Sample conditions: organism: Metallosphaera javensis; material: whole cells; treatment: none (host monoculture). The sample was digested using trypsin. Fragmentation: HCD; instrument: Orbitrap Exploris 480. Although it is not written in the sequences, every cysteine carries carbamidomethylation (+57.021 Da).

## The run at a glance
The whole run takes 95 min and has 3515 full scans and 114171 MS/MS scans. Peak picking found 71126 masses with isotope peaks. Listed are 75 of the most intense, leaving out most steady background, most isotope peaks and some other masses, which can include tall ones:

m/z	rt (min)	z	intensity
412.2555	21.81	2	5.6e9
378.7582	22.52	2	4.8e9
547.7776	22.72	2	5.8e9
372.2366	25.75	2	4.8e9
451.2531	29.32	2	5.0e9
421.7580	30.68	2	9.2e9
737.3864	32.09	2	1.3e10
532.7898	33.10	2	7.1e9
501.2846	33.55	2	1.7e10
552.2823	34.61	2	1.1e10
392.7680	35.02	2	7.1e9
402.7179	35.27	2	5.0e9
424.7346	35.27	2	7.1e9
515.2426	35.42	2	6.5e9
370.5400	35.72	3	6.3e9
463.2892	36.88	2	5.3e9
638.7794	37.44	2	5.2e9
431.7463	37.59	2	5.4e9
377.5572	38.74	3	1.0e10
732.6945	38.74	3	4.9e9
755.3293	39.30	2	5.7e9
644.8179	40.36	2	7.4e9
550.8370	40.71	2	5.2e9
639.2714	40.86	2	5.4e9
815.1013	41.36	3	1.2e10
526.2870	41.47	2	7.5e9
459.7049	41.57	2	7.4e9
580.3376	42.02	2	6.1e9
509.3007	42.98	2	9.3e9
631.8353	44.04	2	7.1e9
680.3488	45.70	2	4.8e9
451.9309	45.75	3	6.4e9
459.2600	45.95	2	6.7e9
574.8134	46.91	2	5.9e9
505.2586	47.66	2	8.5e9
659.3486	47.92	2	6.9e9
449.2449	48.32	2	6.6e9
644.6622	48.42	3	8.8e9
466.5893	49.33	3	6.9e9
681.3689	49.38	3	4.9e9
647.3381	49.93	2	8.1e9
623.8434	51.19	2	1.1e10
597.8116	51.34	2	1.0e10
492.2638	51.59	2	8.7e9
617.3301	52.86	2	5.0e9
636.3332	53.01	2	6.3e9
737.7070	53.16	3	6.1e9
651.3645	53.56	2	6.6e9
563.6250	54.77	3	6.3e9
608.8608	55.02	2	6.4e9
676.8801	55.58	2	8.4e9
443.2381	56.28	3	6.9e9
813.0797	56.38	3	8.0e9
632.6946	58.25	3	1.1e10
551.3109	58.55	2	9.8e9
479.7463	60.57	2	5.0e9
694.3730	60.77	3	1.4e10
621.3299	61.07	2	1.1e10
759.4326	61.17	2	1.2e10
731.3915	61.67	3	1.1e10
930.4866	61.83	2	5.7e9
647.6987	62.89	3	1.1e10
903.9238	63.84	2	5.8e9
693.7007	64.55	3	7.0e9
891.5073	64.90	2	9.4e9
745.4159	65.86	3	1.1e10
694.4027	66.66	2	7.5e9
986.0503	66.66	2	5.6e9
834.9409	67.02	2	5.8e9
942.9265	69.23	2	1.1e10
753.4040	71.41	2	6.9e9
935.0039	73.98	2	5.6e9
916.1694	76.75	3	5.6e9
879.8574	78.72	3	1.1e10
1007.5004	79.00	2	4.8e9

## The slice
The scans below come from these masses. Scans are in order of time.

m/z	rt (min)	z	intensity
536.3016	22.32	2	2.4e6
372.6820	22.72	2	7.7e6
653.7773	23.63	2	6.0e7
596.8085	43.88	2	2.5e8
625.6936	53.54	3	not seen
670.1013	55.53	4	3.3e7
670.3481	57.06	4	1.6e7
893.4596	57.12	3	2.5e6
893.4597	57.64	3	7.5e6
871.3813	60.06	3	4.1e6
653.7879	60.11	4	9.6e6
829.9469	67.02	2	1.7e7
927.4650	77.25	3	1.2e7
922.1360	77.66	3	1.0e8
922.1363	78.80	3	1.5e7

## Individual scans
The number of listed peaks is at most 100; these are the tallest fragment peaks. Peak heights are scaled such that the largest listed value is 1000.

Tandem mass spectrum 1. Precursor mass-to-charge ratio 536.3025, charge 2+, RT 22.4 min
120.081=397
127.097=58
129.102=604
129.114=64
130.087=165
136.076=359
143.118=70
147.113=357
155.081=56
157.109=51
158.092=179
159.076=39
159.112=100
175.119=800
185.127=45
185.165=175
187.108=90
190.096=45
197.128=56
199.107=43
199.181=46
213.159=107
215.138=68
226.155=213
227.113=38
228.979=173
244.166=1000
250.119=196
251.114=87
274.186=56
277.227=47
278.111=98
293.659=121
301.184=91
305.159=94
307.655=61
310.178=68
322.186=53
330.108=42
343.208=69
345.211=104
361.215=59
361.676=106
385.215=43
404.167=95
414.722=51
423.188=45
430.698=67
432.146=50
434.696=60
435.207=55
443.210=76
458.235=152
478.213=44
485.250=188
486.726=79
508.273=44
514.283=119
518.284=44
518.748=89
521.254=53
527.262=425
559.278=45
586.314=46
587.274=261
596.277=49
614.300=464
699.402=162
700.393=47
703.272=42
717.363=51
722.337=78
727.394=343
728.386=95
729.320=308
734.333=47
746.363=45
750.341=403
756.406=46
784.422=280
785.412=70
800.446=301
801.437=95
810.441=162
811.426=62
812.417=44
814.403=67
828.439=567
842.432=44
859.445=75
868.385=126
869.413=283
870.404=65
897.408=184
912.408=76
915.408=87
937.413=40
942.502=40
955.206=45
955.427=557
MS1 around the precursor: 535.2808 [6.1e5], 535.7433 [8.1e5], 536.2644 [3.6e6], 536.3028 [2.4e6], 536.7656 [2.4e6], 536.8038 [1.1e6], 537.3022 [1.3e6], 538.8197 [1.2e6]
Peak identities: 147.113 = y(1), 244.166 = y(2), 345.211 = y(3), 404.167 = b(3), 251.114 = b(4)++, 614.300 = b(5), 307.655 = b(5)++, 727.394 = b(6), 828.439 = b(7), 414.722 = b(7)++, 129.102 = y(1)-H2O, 130.087 = y(1)-NH3, 226.155 = y(2)-H2O, 227.113 = b(2)-NH3, 810.441 = b(7)-H2O, 811.426 = b(7)-NH3, 129.114 = a(1), 586.314 = a(5), 800.446 = a(7)
Candidate: RSCPLLTPK [likely]

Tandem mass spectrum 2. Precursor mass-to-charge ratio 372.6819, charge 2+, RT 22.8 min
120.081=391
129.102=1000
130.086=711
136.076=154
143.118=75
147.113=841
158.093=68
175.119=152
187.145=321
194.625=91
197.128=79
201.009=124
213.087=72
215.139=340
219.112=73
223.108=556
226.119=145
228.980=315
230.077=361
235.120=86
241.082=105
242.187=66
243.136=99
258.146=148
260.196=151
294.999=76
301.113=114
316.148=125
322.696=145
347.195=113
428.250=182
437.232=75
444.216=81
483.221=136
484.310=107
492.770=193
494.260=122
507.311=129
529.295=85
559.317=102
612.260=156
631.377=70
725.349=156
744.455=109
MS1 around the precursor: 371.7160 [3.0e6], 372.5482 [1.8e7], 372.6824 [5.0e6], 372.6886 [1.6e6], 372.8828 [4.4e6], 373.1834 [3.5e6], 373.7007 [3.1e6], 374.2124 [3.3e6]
Peak identities: -
Candidate: no peptide assigned

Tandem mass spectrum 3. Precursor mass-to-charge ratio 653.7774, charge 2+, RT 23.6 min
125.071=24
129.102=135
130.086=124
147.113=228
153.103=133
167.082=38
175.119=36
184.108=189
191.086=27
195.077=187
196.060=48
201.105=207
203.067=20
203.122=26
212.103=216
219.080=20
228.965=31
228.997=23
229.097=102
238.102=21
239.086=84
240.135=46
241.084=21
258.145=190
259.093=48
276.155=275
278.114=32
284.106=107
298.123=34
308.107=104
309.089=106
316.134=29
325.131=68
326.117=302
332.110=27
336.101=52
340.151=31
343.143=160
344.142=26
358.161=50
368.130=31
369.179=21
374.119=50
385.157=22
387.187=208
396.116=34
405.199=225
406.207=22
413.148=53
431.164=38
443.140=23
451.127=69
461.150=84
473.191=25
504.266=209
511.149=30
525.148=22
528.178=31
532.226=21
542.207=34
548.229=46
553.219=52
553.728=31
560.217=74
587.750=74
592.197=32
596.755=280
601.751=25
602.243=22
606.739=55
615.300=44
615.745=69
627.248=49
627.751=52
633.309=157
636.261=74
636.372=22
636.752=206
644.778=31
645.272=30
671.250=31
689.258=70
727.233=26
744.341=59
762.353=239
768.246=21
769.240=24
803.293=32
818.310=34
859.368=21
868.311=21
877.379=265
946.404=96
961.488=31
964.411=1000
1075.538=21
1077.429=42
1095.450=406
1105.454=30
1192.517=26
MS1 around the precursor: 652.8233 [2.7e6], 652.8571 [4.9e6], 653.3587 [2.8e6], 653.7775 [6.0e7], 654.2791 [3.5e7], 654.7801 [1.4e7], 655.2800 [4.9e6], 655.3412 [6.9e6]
Peak identities: 147.113 = y(1), 276.155 = y(2), 405.199 = y(3), 504.266 = y(4), 633.309 = y(5), 762.353 = y(6), 877.379 = y(7), 964.411 = y(8), 1095.450 = y(9), 548.229 = y(9)++, 596.755 = y(10)++, 212.103 = b(2), 343.143 = b(3), 803.293 = b(7), 129.102 = y(1)-H2O, 130.086 = y(1)-NH3, 258.145 = y(2)-H2O, 387.187 = y(3)-H2O, 615.300 = y(5)-H2O, 744.341 = y(6)-H2O, 859.368 = y(7)-H2O, 946.404 = y(8)-H2O, 587.750 = y(10)-H2O++, 195.077 = b(2)-NH3, 325.131 = b(3)-H2O, 326.117 = b(3)-NH3, 413.148 = b(4)-NH3, 528.178 = b(5)-NH3, 184.108 = a(2), 644.778 = parent-H2O++, 191.086 = internal MS-CO, 203.067 = internal SD, 219.080 = internal MS, 241.084 = internal EE-H2O, 259.093 = internal EE, 298.123 = internal PMS-H2O, 316.134 = internal PMS, 332.110 = internal SDE, 340.151 = internal EEV-H2O, 358.161 = internal EEV, 374.119 = internal DEE, 461.150 = internal SDEE, 473.191 = internal DEEV
Candidate: NPMSDEEVEEK [near certain]

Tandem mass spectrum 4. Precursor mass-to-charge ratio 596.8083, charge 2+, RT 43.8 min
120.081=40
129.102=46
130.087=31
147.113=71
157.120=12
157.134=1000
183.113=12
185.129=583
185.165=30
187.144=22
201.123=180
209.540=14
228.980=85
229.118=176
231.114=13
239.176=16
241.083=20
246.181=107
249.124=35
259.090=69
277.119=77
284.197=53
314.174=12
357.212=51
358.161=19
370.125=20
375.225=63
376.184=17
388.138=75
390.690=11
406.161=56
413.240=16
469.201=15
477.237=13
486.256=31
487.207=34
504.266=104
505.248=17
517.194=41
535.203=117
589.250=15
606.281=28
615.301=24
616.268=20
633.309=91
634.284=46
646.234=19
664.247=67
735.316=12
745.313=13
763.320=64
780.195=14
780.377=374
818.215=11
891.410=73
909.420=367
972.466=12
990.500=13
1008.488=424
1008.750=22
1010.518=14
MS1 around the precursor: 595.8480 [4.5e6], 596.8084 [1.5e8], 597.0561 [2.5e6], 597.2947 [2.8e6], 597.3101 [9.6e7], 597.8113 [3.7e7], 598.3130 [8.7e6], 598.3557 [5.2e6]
Peak identities: 147.113 = y(1), 246.181 = y(2), 375.225 = y(3), 504.266 = y(4), 633.309 = y(5), 780.377 = y(6), 390.690 = y(6)++, 909.420 = y(7), 1008.488 = y(8), 185.129 = b(2), 284.197 = b(3), 413.240 = b(4), 129.102 = y(1)-H2O, 130.087 = y(1)-NH3, 357.212 = y(3)-H2O, 486.256 = y(4)-H2O, 615.301 = y(5)-H2O, 891.410 = y(7)-H2O, 157.134 = a(2), 201.123 = internal VE-CO, 229.118 = internal VE, 241.083 = internal EE-H2O, 249.124 = internal EF-CO, 259.090 = internal EE, 277.119 = internal EF, 358.161 = internal EEV, 370.125 = internal EEE-H2O, 376.184 = internal VEF, 388.138 = internal EEE, 406.161 = internal EFE, 487.207 = internal EEEV, 535.203 = internal EFEE, 120.081 = imm. F
Candidate: AIVEFEEEVK [near certain]

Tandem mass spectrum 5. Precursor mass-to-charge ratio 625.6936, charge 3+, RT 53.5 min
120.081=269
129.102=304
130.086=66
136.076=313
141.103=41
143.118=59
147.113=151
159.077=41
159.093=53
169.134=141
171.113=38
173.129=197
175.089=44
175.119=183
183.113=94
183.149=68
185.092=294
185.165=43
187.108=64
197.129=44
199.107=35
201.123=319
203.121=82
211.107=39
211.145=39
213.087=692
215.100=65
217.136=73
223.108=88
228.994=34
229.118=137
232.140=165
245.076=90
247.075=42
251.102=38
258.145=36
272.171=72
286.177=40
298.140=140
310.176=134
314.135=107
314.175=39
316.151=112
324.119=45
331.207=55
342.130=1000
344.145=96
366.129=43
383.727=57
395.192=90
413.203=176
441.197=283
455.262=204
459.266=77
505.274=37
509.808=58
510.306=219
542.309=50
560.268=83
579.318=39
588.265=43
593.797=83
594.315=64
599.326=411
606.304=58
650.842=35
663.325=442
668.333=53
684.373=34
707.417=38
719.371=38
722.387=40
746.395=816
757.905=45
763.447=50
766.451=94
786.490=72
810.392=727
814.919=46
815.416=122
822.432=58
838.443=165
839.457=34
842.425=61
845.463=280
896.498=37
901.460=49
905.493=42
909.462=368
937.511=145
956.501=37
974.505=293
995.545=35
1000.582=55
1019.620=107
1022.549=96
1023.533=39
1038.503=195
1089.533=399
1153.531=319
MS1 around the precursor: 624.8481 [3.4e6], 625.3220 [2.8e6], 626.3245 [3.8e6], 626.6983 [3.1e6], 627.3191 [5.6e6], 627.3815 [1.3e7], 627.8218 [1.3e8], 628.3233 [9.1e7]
Peak identities: -
Candidate: no reliable match

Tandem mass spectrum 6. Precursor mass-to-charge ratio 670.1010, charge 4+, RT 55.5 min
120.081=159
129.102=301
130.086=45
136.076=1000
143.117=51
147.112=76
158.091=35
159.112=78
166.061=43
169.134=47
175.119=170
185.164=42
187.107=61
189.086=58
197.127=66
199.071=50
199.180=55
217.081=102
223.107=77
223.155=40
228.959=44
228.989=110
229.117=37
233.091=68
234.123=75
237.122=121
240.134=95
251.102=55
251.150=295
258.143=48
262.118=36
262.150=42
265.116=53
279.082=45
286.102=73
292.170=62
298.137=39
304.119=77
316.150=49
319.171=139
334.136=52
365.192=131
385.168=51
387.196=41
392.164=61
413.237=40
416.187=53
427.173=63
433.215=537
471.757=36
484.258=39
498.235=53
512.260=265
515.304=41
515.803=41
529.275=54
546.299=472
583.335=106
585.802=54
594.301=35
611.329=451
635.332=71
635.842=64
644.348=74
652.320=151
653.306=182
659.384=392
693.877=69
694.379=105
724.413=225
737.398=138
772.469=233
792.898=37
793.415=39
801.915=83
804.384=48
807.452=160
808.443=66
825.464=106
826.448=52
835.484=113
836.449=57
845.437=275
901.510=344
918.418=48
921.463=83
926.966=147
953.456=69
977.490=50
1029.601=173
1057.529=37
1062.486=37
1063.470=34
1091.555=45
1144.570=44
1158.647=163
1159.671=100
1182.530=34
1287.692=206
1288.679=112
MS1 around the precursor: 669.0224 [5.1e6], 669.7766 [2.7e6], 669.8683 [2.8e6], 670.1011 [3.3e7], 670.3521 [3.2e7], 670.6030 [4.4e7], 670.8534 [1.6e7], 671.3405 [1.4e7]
Peak identities: 175.119 = y(1), 262.150 = y(2), 319.171 = y(3), 433.215 = y(4), 546.299 = y(5), 659.384 = y(6), 772.469 = y(7), 901.510 = y(8), 1029.601 = y(9), 515.304 = y(9)++, 1158.647 = y(10), 1287.692 = y(11), 644.348 = y(11)++, 693.877 = y(12)++, 737.398 = y(13)++, 801.915 = y(14)++, 845.437 = y(15)++, 926.966 = y(16)++, 977.490 = y(17)++, 251.150 = b(2), 365.192 = b(3), 512.260 = b(4), 611.329 = b(5), 724.413 = b(6), 825.464 = b(7), 413.237 = b(7)++, 953.456 = b(16)++, 158.091 = y(1)-NH3, 416.187 = y(4)-NH3, 529.275 = y(5)-NH3, 635.842 = y(11)-NH3++, 793.415 = y(14)-NH3++, 594.301 = b(5)-NH3, 807.452 = b(7)-H2O, 808.443 = b(7)-NH3, 223.155 = a(2), 583.335 = a(5), 159.112 = internal SV-CO, 187.107 = internal SV, 189.086 = internal SE-CO, 199.071 = internal SE-H2O, 217.081 = internal SE, 223.107 = internal YS-CO, 229.117 = internal VE, 233.091 = internal YS-H2O, 234.123 = internal NF-CO, 237.122 = internal TY-CO, 240.134 = internal EK-H2O, 251.102 = internal YS, 258.143 = internal EK, 262.118 = internal NF, 265.116 = internal TY, 298.137 = internal ESV-H2O, 316.150 = internal ESV, 120.081 = imm. F, 136.076 = imm. Y, 515.803 = y(9)++ M+1, 694.379 = y(12)++ M+1
Candidate: LHNFVLTYSESVEEKEILINGSR [near certain]

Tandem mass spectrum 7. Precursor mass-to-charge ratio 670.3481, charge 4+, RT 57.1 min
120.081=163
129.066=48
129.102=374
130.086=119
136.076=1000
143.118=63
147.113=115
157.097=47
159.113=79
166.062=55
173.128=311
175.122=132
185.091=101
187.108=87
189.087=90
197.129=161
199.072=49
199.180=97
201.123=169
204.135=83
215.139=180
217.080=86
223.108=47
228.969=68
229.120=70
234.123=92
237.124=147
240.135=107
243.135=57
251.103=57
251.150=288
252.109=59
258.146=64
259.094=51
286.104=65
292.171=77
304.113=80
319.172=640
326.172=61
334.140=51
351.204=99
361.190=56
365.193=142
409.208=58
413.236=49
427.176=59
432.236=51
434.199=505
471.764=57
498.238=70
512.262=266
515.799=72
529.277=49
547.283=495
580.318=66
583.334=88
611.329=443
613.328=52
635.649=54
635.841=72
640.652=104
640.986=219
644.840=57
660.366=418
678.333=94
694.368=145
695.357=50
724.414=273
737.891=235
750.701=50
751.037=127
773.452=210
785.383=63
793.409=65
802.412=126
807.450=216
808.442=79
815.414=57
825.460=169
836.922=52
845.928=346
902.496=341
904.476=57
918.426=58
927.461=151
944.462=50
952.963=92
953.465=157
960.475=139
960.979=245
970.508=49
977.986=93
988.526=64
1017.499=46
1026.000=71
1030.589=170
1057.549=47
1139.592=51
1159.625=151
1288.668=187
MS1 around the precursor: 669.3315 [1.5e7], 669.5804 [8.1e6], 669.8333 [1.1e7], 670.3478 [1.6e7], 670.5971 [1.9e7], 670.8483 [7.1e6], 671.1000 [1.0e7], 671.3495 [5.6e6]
Compared with scan 6, the neutral mass is about 0.99 Da heavier. Recurring here: that scan's b(4), b(5), b(6), b(7), b(7)++, b(16)++, y(1) and y(3). Moved by the same mass: scan 6's y(4) to 434.199, y(5) to 547.283, y(6) to 660.366, y(7) to 773.452, y(8) to 902.496.
Peak identities: 175.122 = y(1), 319.172 = y(3), 434.199 = y(4), 547.283 = y(5), 660.366 = y(6), 773.452 = y(7), 902.496 = y(8), 1030.589 = y(9), 515.799 = y(9)++, 1159.625 = y(10), 580.318 = y(10)++, 1288.668 = y(11), 644.840 = y(11)++, 694.368 = y(12)++, 737.891 = y(13)++, 802.412 = y(14)++, 845.928 = y(15)++, 927.461 = y(16)++, 977.986 = y(17)++, 251.150 = b(2), 365.193 = b(3), 512.262 = b(4), 611.329 = b(5), 724.414 = b(6), 825.460 = b(7), 413.236 = b(7)++, 988.526 = b(8), 953.465 = b(16)++, 529.277 = y(5)-H2O, 635.841 = y(11)-H2O++, 793.409 = y(14)-H2O++, 836.922 = y(15)-H2O++, 807.450 = b(7)-H2O, 808.442 = b(7)-NH3, 970.508 = b(8)-H2O, 1057.549 = b(9)-H2O, 944.462 = b(16)-H2O++, 583.334 = a(5), 159.113 = internal SV-CO, 187.108 = internal SV, 189.087 = internal SE-CO, 197.129 = internal LT-H2O, 199.072 = internal SE-H2O, 201.123 = internal VE-CO, 215.139 = internal LT, 217.080 = internal SE, 223.108 = internal YS-CO, 229.120 = internal VE, 240.135 = internal EK-H2O, 243.135 = internal EI, 251.103 = internal YS, 252.109 = internal HN, 258.146 = internal EK, 259.094 = internal EE, 286.104 = internal SES-H2O, 304.113 = internal SES, 361.190 = internal NFV, 120.081 = imm. F, 136.076 = imm. Y
Candidate: LHNFVLTYSESVEEKEILIN[Deamidated]GSR [near certain]

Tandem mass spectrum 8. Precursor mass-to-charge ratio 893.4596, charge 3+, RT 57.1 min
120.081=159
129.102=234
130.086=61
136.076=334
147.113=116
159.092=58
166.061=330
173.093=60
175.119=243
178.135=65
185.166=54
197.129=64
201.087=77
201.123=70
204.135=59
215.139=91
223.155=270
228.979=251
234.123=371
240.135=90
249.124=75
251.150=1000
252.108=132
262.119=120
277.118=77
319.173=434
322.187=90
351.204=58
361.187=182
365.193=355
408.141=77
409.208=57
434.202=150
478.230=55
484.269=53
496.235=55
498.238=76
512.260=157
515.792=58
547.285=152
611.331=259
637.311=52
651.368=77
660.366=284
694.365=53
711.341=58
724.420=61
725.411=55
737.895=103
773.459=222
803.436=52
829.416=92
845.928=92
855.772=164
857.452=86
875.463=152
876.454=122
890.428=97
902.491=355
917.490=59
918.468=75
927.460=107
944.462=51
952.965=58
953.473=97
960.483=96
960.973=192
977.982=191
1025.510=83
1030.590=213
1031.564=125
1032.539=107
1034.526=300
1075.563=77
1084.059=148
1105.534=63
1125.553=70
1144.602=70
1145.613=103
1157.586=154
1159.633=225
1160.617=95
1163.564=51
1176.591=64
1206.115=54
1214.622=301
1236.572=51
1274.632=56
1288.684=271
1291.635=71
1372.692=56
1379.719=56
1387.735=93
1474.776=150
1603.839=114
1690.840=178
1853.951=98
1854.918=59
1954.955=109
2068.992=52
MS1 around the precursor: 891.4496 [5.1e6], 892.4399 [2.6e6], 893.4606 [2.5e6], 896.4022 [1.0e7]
The same neutral mass as scan 7, in a different charge state and at about the same time. Shared peaks include scan 7's y(9)++, y(10), y(11), y(12)++, y(13)++, y(15)++, y(16)++ and y(17)++.
Peak identities: 175.119 = y(1), 319.173 = y(3), 434.202 = y(4), 547.285 = y(5), 660.366 = y(6), 773.459 = y(7), 902.491 = y(8), 1030.590 = y(9), 515.792 = y(9)++, 1159.633 = y(10), 1288.684 = y(11), 1387.735 = y(12), 694.365 = y(12)++, 1474.776 = y(13), 737.895 = y(13)++, 1603.839 = y(14), 1690.840 = y(15), 845.928 = y(15)++, 927.460 = y(16)++, 1954.955 = y(17), 977.982 = y(17)++, 1034.526 = y(18)++, 1084.059 = y(19)++, 1157.586 = y(20)++, 1214.622 = y(21)++, 855.772 = y(22)+++, 251.150 = b(2), 365.193 = b(3), 512.260 = b(4), 611.331 = b(5), 724.420 = b(6), 1075.563 = b(9), 1291.635 = b(11), 953.473 = b(16)++, 918.468 = y(16)-H2O++, 1025.510 = y(18)-H2O++, 1206.115 = y(21)-NH3++, 1274.632 = y(22)-NH3++, 637.311 = b(11)-H2O++, 1372.692 = b(12)-H2O, 944.462 = b(16)-H2O++, 223.155 = a(2), 484.269 = a(4), 197.129 = internal LT-H2O, 215.139 = internal LT, 234.123 = internal NF-CO, 252.108 = internal HN, 262.119 = internal NF, 361.187 = internal NFV, 120.081 = imm. F, 136.076 = imm. Y
Candidate: LHNFVLTYSESVEEKEILIN[Deamidated]GSR [near certain]

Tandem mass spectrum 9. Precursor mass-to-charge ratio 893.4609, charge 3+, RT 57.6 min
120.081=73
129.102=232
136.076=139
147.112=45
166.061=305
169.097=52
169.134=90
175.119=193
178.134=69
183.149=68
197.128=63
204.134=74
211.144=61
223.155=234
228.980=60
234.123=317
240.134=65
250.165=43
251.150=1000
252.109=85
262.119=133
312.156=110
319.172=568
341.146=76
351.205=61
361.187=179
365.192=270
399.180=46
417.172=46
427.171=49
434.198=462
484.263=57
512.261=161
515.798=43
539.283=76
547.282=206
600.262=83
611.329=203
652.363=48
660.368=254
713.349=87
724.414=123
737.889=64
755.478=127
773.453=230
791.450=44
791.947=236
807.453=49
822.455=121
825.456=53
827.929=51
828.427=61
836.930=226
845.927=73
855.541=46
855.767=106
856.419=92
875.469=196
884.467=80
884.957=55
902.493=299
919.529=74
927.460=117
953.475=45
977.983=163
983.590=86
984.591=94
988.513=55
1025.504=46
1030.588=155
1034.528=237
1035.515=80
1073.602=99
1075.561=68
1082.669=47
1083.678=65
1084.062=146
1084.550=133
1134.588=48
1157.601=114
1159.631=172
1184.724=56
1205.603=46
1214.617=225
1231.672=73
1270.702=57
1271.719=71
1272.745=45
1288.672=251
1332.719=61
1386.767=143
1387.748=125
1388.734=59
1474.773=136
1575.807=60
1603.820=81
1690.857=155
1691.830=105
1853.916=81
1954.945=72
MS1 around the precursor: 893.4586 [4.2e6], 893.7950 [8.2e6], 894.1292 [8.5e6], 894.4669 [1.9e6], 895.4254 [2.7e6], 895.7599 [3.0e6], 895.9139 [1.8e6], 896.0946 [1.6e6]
The same neutral mass as scan 7, in a different charge state. Shared peaks include that scan's y(9), y(9)++, y(10), y(11), y(13)++, y(15)++, y(16)++ and y(17)++.
Peak identities: 175.119 = y(1), 319.172 = y(3), 434.198 = y(4), 547.282 = y(5), 660.368 = y(6), 773.453 = y(7), 902.493 = y(8), 1030.588 = y(9), 515.798 = y(9)++, 1159.631 = y(10), 1288.672 = y(11), 1387.748 = y(12), 1474.773 = y(13), 737.889 = y(13)++, 1603.820 = y(14), 1690.857 = y(15), 845.927 = y(15)++, 1853.916 = y(16), 927.460 = y(16)++, 1954.945 = y(17), 977.983 = y(17)++, 1034.528 = y(18)++, 1084.062 = y(19)++, 1157.601 = y(20)++, 1214.617 = y(21)++, 855.767 = y(22)+++, 251.150 = b(2), 365.192 = b(3), 512.261 = b(4), 611.329 = b(5), 724.414 = b(6), 825.456 = b(7), 1075.561 = b(9), 417.172 = y(4)-NH3, 836.930 = y(15)-H2O++, 1205.603 = y(21)-H2O++, 807.453 = b(7)-H2O, 223.155 = a(2), 484.263 = a(4), 234.123 = internal NF-CO, 252.109 = internal HN, 262.119 = internal NF, 361.187 = internal NFV, 399.180 = internal HNF, 120.081 = imm. F, 136.076 = imm. Y
Candidate: LHNFVLTYSESVEEKEILIN[Deamidated]GSR [near certain]

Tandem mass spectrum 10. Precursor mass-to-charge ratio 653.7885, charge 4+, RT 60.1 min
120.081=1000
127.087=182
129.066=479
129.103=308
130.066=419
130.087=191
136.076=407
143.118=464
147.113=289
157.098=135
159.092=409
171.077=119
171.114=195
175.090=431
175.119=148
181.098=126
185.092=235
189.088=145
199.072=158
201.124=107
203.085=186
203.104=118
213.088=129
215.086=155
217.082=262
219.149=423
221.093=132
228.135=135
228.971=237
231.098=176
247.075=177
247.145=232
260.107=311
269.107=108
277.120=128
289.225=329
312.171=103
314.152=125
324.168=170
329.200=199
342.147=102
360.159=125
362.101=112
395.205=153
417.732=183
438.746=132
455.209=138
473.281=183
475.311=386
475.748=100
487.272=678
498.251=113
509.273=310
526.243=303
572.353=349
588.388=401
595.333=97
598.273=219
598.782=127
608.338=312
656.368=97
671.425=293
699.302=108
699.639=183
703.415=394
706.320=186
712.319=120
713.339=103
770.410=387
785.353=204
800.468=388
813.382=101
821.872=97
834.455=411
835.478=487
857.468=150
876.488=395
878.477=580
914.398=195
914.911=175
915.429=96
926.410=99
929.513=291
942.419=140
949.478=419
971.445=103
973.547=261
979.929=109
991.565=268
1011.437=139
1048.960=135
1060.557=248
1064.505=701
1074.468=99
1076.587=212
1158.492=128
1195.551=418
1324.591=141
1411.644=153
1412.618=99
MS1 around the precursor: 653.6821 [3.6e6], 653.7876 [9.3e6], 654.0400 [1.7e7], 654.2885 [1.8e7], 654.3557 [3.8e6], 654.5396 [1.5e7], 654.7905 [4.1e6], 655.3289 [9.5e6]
Peak identities: 147.113 = y(1), 289.225 = y(2), 475.311 = y(3), 588.388 = y(4), 703.415 = y(5), 834.455 = y(6), 417.732 = y(6)++, 949.478 = y(7), 1064.505 = y(8), 1195.551 = y(9), 598.273 = y(9)++, 1411.644 = y(11), 706.320 = y(11)++, 914.398 = y(14)++, 979.929 = y(15)++, 699.302 = y(16)+++, 129.066 = b(2), 260.107 = b(3), 785.353 = b(8), 129.103 = y(1)-H2O, 130.087 = y(1)-NH3, 324.168 = internal SVH, 360.159 = internal MDI, 362.101 = internal DMD, 395.205 = internal ASVH, 455.209 = internal SVHM, 159.092 = imm. W, 699.639 = y(16)+++ M+1
Candidate: GAMASVHMWTETDMDDMDIWK[Methyl]K [very likely]

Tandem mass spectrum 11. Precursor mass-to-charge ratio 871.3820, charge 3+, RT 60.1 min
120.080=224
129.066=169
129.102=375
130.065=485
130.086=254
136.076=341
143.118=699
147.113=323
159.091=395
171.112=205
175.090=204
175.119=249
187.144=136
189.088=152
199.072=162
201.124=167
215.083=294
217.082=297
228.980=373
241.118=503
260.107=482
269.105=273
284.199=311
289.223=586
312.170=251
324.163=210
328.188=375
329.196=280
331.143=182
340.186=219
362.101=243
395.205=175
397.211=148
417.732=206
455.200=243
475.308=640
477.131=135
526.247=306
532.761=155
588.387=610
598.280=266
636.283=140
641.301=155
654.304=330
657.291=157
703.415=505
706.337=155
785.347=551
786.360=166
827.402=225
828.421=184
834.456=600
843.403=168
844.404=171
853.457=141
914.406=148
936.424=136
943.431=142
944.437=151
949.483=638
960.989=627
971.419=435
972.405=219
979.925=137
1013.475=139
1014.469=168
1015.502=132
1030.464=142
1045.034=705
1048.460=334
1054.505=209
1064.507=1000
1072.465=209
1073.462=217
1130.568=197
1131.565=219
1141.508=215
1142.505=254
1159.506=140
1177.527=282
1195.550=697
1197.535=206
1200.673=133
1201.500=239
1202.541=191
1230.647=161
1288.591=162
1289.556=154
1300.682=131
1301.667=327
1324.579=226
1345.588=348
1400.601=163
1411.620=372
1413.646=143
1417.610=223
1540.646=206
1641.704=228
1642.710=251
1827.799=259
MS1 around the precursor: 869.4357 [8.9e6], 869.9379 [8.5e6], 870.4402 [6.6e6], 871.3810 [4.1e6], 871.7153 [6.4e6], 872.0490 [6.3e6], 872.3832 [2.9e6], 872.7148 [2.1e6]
The same neutral mass as scan 10, in a different charge state and at about the same time. The peaks in common include scan 10's y(6)++, y(7), y(8), y(9), y(9)++, y(11), y(14)++ and y(15)++.
Peak identities: 147.113 = y(1), 289.223 = y(2), 475.308 = y(3), 588.387 = y(4), 703.415 = y(5), 834.456 = y(6), 417.732 = y(6)++, 949.483 = y(7), 1064.507 = y(8), 532.761 = y(8)++, 1195.550 = y(9), 598.280 = y(9)++, 1411.620 = y(11), 1540.646 = y(12), 1641.704 = y(13), 1827.799 = y(14), 914.406 = y(14)++, 979.925 = y(15)++, 1048.460 = y(16)++, 1141.508 = y(18)++, 129.066 = b(2), 260.107 = b(3), 331.143 = b(4), 654.304 = b(7), 785.347 = b(8), 971.419 = b(9), 1072.465 = b(10), 1201.500 = b(11), 1417.610 = b(13), 129.102 = y(1)-H2O, 130.086 = y(1)-NH3, 1177.527 = y(9)-H2O, 636.283 = b(7)-H2O, 943.431 = a(9), 189.088 = internal TD-CO, 199.072 = internal TD-H2O, 217.082 = internal TD, 269.105 = internal HM, 329.196 = internal WK[Methyl], 362.101 = internal DMD, 395.205 = internal ASVH, 477.131 = internal DMDD, 159.091 = imm. W, 944.437 = a(9) M+1, 1073.462 = b(10) M+1, 1642.710 = y(13) M+1
Candidate: GAMASVHMWTETDMDDMDIWK[Methyl]K [very likely]

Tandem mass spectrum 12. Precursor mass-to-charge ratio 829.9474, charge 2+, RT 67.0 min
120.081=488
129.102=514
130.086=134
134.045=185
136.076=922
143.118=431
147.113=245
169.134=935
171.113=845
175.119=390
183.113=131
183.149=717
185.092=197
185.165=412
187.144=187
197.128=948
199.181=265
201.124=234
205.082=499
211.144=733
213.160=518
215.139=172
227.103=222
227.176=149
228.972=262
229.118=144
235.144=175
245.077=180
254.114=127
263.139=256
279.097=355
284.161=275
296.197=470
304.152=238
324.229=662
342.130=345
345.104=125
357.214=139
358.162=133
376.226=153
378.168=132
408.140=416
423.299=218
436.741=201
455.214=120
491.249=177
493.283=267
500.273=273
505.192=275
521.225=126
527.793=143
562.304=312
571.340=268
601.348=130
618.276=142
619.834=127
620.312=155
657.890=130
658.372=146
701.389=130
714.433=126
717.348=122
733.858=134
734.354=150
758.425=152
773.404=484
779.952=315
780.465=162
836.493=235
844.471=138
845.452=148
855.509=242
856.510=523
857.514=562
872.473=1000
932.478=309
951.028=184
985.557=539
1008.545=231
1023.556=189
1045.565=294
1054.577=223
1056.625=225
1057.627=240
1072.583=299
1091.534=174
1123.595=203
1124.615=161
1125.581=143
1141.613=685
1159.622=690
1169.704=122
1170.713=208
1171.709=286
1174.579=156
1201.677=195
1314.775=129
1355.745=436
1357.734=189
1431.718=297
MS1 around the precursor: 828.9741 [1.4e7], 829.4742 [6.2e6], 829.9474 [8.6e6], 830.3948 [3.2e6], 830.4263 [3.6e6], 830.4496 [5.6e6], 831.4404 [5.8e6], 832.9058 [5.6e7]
Peak identities: 134.045 = y(1), 205.082 = y(2), 304.152 = y(3), 500.273 = y(5), 357.214 = b(3), 773.404 = b(7), 872.473 = b(8), 436.741 = b(8)++, 985.557 = b(9), 493.283 = b(9)++, 1072.583 = b(10), 1159.622 = b(11), 1355.745 = b(13), 1054.577 = b(10)-H2O, 527.793 = b(10)-H2O++, 1141.613 = b(11)-H2O, 619.834 = b(12)-H2O++, 284.161 = internal SPV, 296.197 = internal PVV
Candidate: KEVSLSEVLSSPVVAD [near certain]

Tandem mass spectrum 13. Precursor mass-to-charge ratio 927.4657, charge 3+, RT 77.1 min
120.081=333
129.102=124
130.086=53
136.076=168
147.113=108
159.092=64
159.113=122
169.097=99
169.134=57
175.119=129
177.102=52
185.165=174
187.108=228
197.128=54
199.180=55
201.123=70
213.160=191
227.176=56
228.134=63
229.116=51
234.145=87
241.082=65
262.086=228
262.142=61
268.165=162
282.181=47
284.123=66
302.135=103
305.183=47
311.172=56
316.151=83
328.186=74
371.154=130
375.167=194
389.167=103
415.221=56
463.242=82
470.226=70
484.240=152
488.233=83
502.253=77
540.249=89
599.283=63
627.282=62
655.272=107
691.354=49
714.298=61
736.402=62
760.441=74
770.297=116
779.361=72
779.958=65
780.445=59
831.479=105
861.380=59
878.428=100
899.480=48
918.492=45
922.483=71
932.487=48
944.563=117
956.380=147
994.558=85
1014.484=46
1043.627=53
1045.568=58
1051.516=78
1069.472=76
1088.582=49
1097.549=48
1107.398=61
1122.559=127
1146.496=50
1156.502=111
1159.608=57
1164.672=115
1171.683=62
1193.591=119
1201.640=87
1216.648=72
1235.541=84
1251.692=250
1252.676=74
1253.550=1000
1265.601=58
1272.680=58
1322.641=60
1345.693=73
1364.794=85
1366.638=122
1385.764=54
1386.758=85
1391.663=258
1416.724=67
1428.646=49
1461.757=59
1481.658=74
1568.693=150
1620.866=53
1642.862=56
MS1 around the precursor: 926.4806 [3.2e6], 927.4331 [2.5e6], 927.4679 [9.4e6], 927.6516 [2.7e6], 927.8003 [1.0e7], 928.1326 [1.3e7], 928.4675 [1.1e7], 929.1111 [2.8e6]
Peak identities: 147.113 = y(1), 760.441 = y(7), 831.479 = y(8), 944.563 = y(9), 1043.627 = y(10), 1171.683 = y(12), 262.086 = b(2), 375.167 = b(3), 129.102 = y(1)-H2O, 130.086 = y(1)-NH3, 311.172 = b(3)-CH4SO, 159.092 = imm. W
Candidate: M[Oxidation]NIPVWHDDQQGTAGAVLAALINAMK [very likely]

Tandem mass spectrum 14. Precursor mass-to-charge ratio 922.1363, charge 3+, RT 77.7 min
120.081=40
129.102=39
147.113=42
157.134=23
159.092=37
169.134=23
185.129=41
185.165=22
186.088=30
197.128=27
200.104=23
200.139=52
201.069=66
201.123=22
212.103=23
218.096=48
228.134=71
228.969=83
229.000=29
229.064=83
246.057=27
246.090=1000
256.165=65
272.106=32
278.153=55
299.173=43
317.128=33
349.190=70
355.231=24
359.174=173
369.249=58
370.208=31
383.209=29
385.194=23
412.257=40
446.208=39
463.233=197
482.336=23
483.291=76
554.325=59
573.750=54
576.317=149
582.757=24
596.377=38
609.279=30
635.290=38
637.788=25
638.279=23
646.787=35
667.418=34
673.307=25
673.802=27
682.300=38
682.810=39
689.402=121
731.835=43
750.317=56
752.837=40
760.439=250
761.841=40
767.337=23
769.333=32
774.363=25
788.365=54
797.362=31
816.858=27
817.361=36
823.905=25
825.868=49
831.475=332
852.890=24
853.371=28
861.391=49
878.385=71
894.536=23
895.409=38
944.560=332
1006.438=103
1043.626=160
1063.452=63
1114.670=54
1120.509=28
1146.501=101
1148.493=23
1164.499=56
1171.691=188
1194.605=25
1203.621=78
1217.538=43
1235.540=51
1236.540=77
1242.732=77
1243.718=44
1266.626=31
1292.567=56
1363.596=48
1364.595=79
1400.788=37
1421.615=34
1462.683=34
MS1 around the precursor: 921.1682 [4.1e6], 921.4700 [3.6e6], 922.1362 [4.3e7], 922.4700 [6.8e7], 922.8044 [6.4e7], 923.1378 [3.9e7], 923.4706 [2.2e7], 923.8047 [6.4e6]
Against scan 13, this peptide measures about 15.99 Da lighter. Shared peaks include scan 13's y(1), y(7), y(8), y(9), y(10) and y(12). Shifted by that mass: scan 13's b(2) to 246.090, b(3) to 359.174.
Peak identities: 147.113 = y(1), 278.153 = y(2), 349.190 = y(3), 463.233 = y(4), 576.317 = y(5), 689.402 = y(6), 760.439 = y(7), 831.475 = y(8), 944.560 = y(9), 1043.626 = y(10), 1114.670 = y(11), 1171.691 = y(12), 1242.732 = y(13), 1400.788 = y(15), 1203.621 = y(23)++, 246.090 = b(2), 359.174 = b(3), 1236.540 = b(10), 1364.595 = b(11), 682.810 = b(11)++, 1421.615 = b(12), 761.841 = b(13)++, 797.362 = b(14)++, 825.868 = b(15)++, 861.391 = b(16)++, 129.102 = y(1)-H2O, 446.208 = y(4)-NH3, 1194.605 = y(23)-H2O++, 229.064 = b(2)-NH3, 673.802 = b(11)-H2O++, 752.837 = b(13)-H2O++, 788.365 = b(14)-H2O++, 816.858 = b(15)-H2O++, 817.361 = b(15)-NH3++, 218.096 = a(2), 157.134 = internal LA-CO, 169.134 = internal PV-CO, 185.129 = internal LA, 186.088 = internal QG, 197.128 = internal PV, 200.104 = internal AGA, 200.139 = internal NI-CO, 228.134 = internal NI, 256.165 = internal LAA, 299.173 = internal INA, 317.128 = internal NAM, 369.249 = internal LAAL, 383.209 = internal PVW, 412.257 = internal ALIN, 635.290 = internal PVWHD, 750.317 = internal PVWHDD, 159.092 = imm. W
Candidate: MNIPVWHDDQQGTAGAVLAALINAMK [near certain]

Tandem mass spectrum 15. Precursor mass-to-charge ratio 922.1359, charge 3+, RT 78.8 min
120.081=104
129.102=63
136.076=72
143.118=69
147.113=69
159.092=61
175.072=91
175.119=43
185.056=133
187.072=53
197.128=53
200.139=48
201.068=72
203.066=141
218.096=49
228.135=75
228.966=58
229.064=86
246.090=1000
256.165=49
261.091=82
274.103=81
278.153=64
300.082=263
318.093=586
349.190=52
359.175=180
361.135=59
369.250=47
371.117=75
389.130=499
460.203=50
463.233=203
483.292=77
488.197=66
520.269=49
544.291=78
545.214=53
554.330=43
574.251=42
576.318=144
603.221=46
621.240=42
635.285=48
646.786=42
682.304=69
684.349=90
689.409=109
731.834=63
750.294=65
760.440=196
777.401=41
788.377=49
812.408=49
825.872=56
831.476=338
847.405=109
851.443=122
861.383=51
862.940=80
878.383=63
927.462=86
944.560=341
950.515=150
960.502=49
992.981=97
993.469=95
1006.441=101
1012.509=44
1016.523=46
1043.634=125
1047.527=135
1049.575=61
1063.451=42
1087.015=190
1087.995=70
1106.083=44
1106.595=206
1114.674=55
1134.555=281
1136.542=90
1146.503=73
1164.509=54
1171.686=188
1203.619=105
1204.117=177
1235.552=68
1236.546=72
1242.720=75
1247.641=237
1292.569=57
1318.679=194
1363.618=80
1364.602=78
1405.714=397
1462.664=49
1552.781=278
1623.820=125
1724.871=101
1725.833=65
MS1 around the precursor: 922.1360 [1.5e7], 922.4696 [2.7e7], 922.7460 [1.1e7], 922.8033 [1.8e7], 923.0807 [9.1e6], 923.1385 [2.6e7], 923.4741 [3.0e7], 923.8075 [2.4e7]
Same precursor as scan 14. Recurring here: that scan's y(7), y(8), y(9), y(10), y(11), y(12), y(13) and y(23)++.
Peak identities: 147.113 = y(1), 278.153 = y(2), 349.190 = y(3), 463.233 = y(4), 576.318 = y(5), 689.409 = y(6), 760.440 = y(7), 831.476 = y(8), 944.560 = y(9), 1043.634 = y(10), 1114.674 = y(11), 1171.686 = y(12), 1242.720 = y(13), 1012.509 = y(20)++, 1203.619 = y(23)++, 246.090 = b(2), 359.175 = b(3), 993.469 = b(8), 1236.546 = b(10), 1364.602 = b(11), 825.872 = b(15)++, 861.383 = b(16)++, 129.102 = y(1)-H2O, 229.064 = b(2)-NH3, 218.096 = a(2), 228.135 = internal GAV, 256.165 = internal LAA, 369.250 = internal LAAL, 520.269 = internal PVWH, 159.092 = imm. W, 1204.117 = y(23)++ M+1
Candidate: MNIPVWHDDQQGTAGAVLAALINAMK [near certain]

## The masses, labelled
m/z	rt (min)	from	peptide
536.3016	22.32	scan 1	RSCPLLTPK (uncertain)
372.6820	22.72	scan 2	unassigned
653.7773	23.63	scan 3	NPMSDEEVEEK
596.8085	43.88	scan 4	AIVEFEEEVK
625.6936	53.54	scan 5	unassigned
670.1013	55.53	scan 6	LHNFVLTYSESVEEKEILINGSR
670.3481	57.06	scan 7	LHNFVLTYSESVEEKEILIN[Deamidated]GSR
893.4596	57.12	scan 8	LHNFVLTYSESVEEKEILIN[Deamidated]GSR
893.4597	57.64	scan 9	LHNFVLTYSESVEEKEILIN[Deamidated]GSR
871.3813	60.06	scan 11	GAMASVHMWTETDMDDMDIWK[Methyl]K
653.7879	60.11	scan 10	GAMASVHMWTETDMDDMDIWK[Methyl]K
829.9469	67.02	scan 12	KEVSLSEVLSSPVVAD
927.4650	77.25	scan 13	M[Oxidation]NIPVWHDDQQGTAGAVLAALINAMK
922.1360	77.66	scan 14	MNIPVWHDDQQGTAGAVLAALINAMK
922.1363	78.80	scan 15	MNIPVWHDDQQGTAGAVLAALINAMK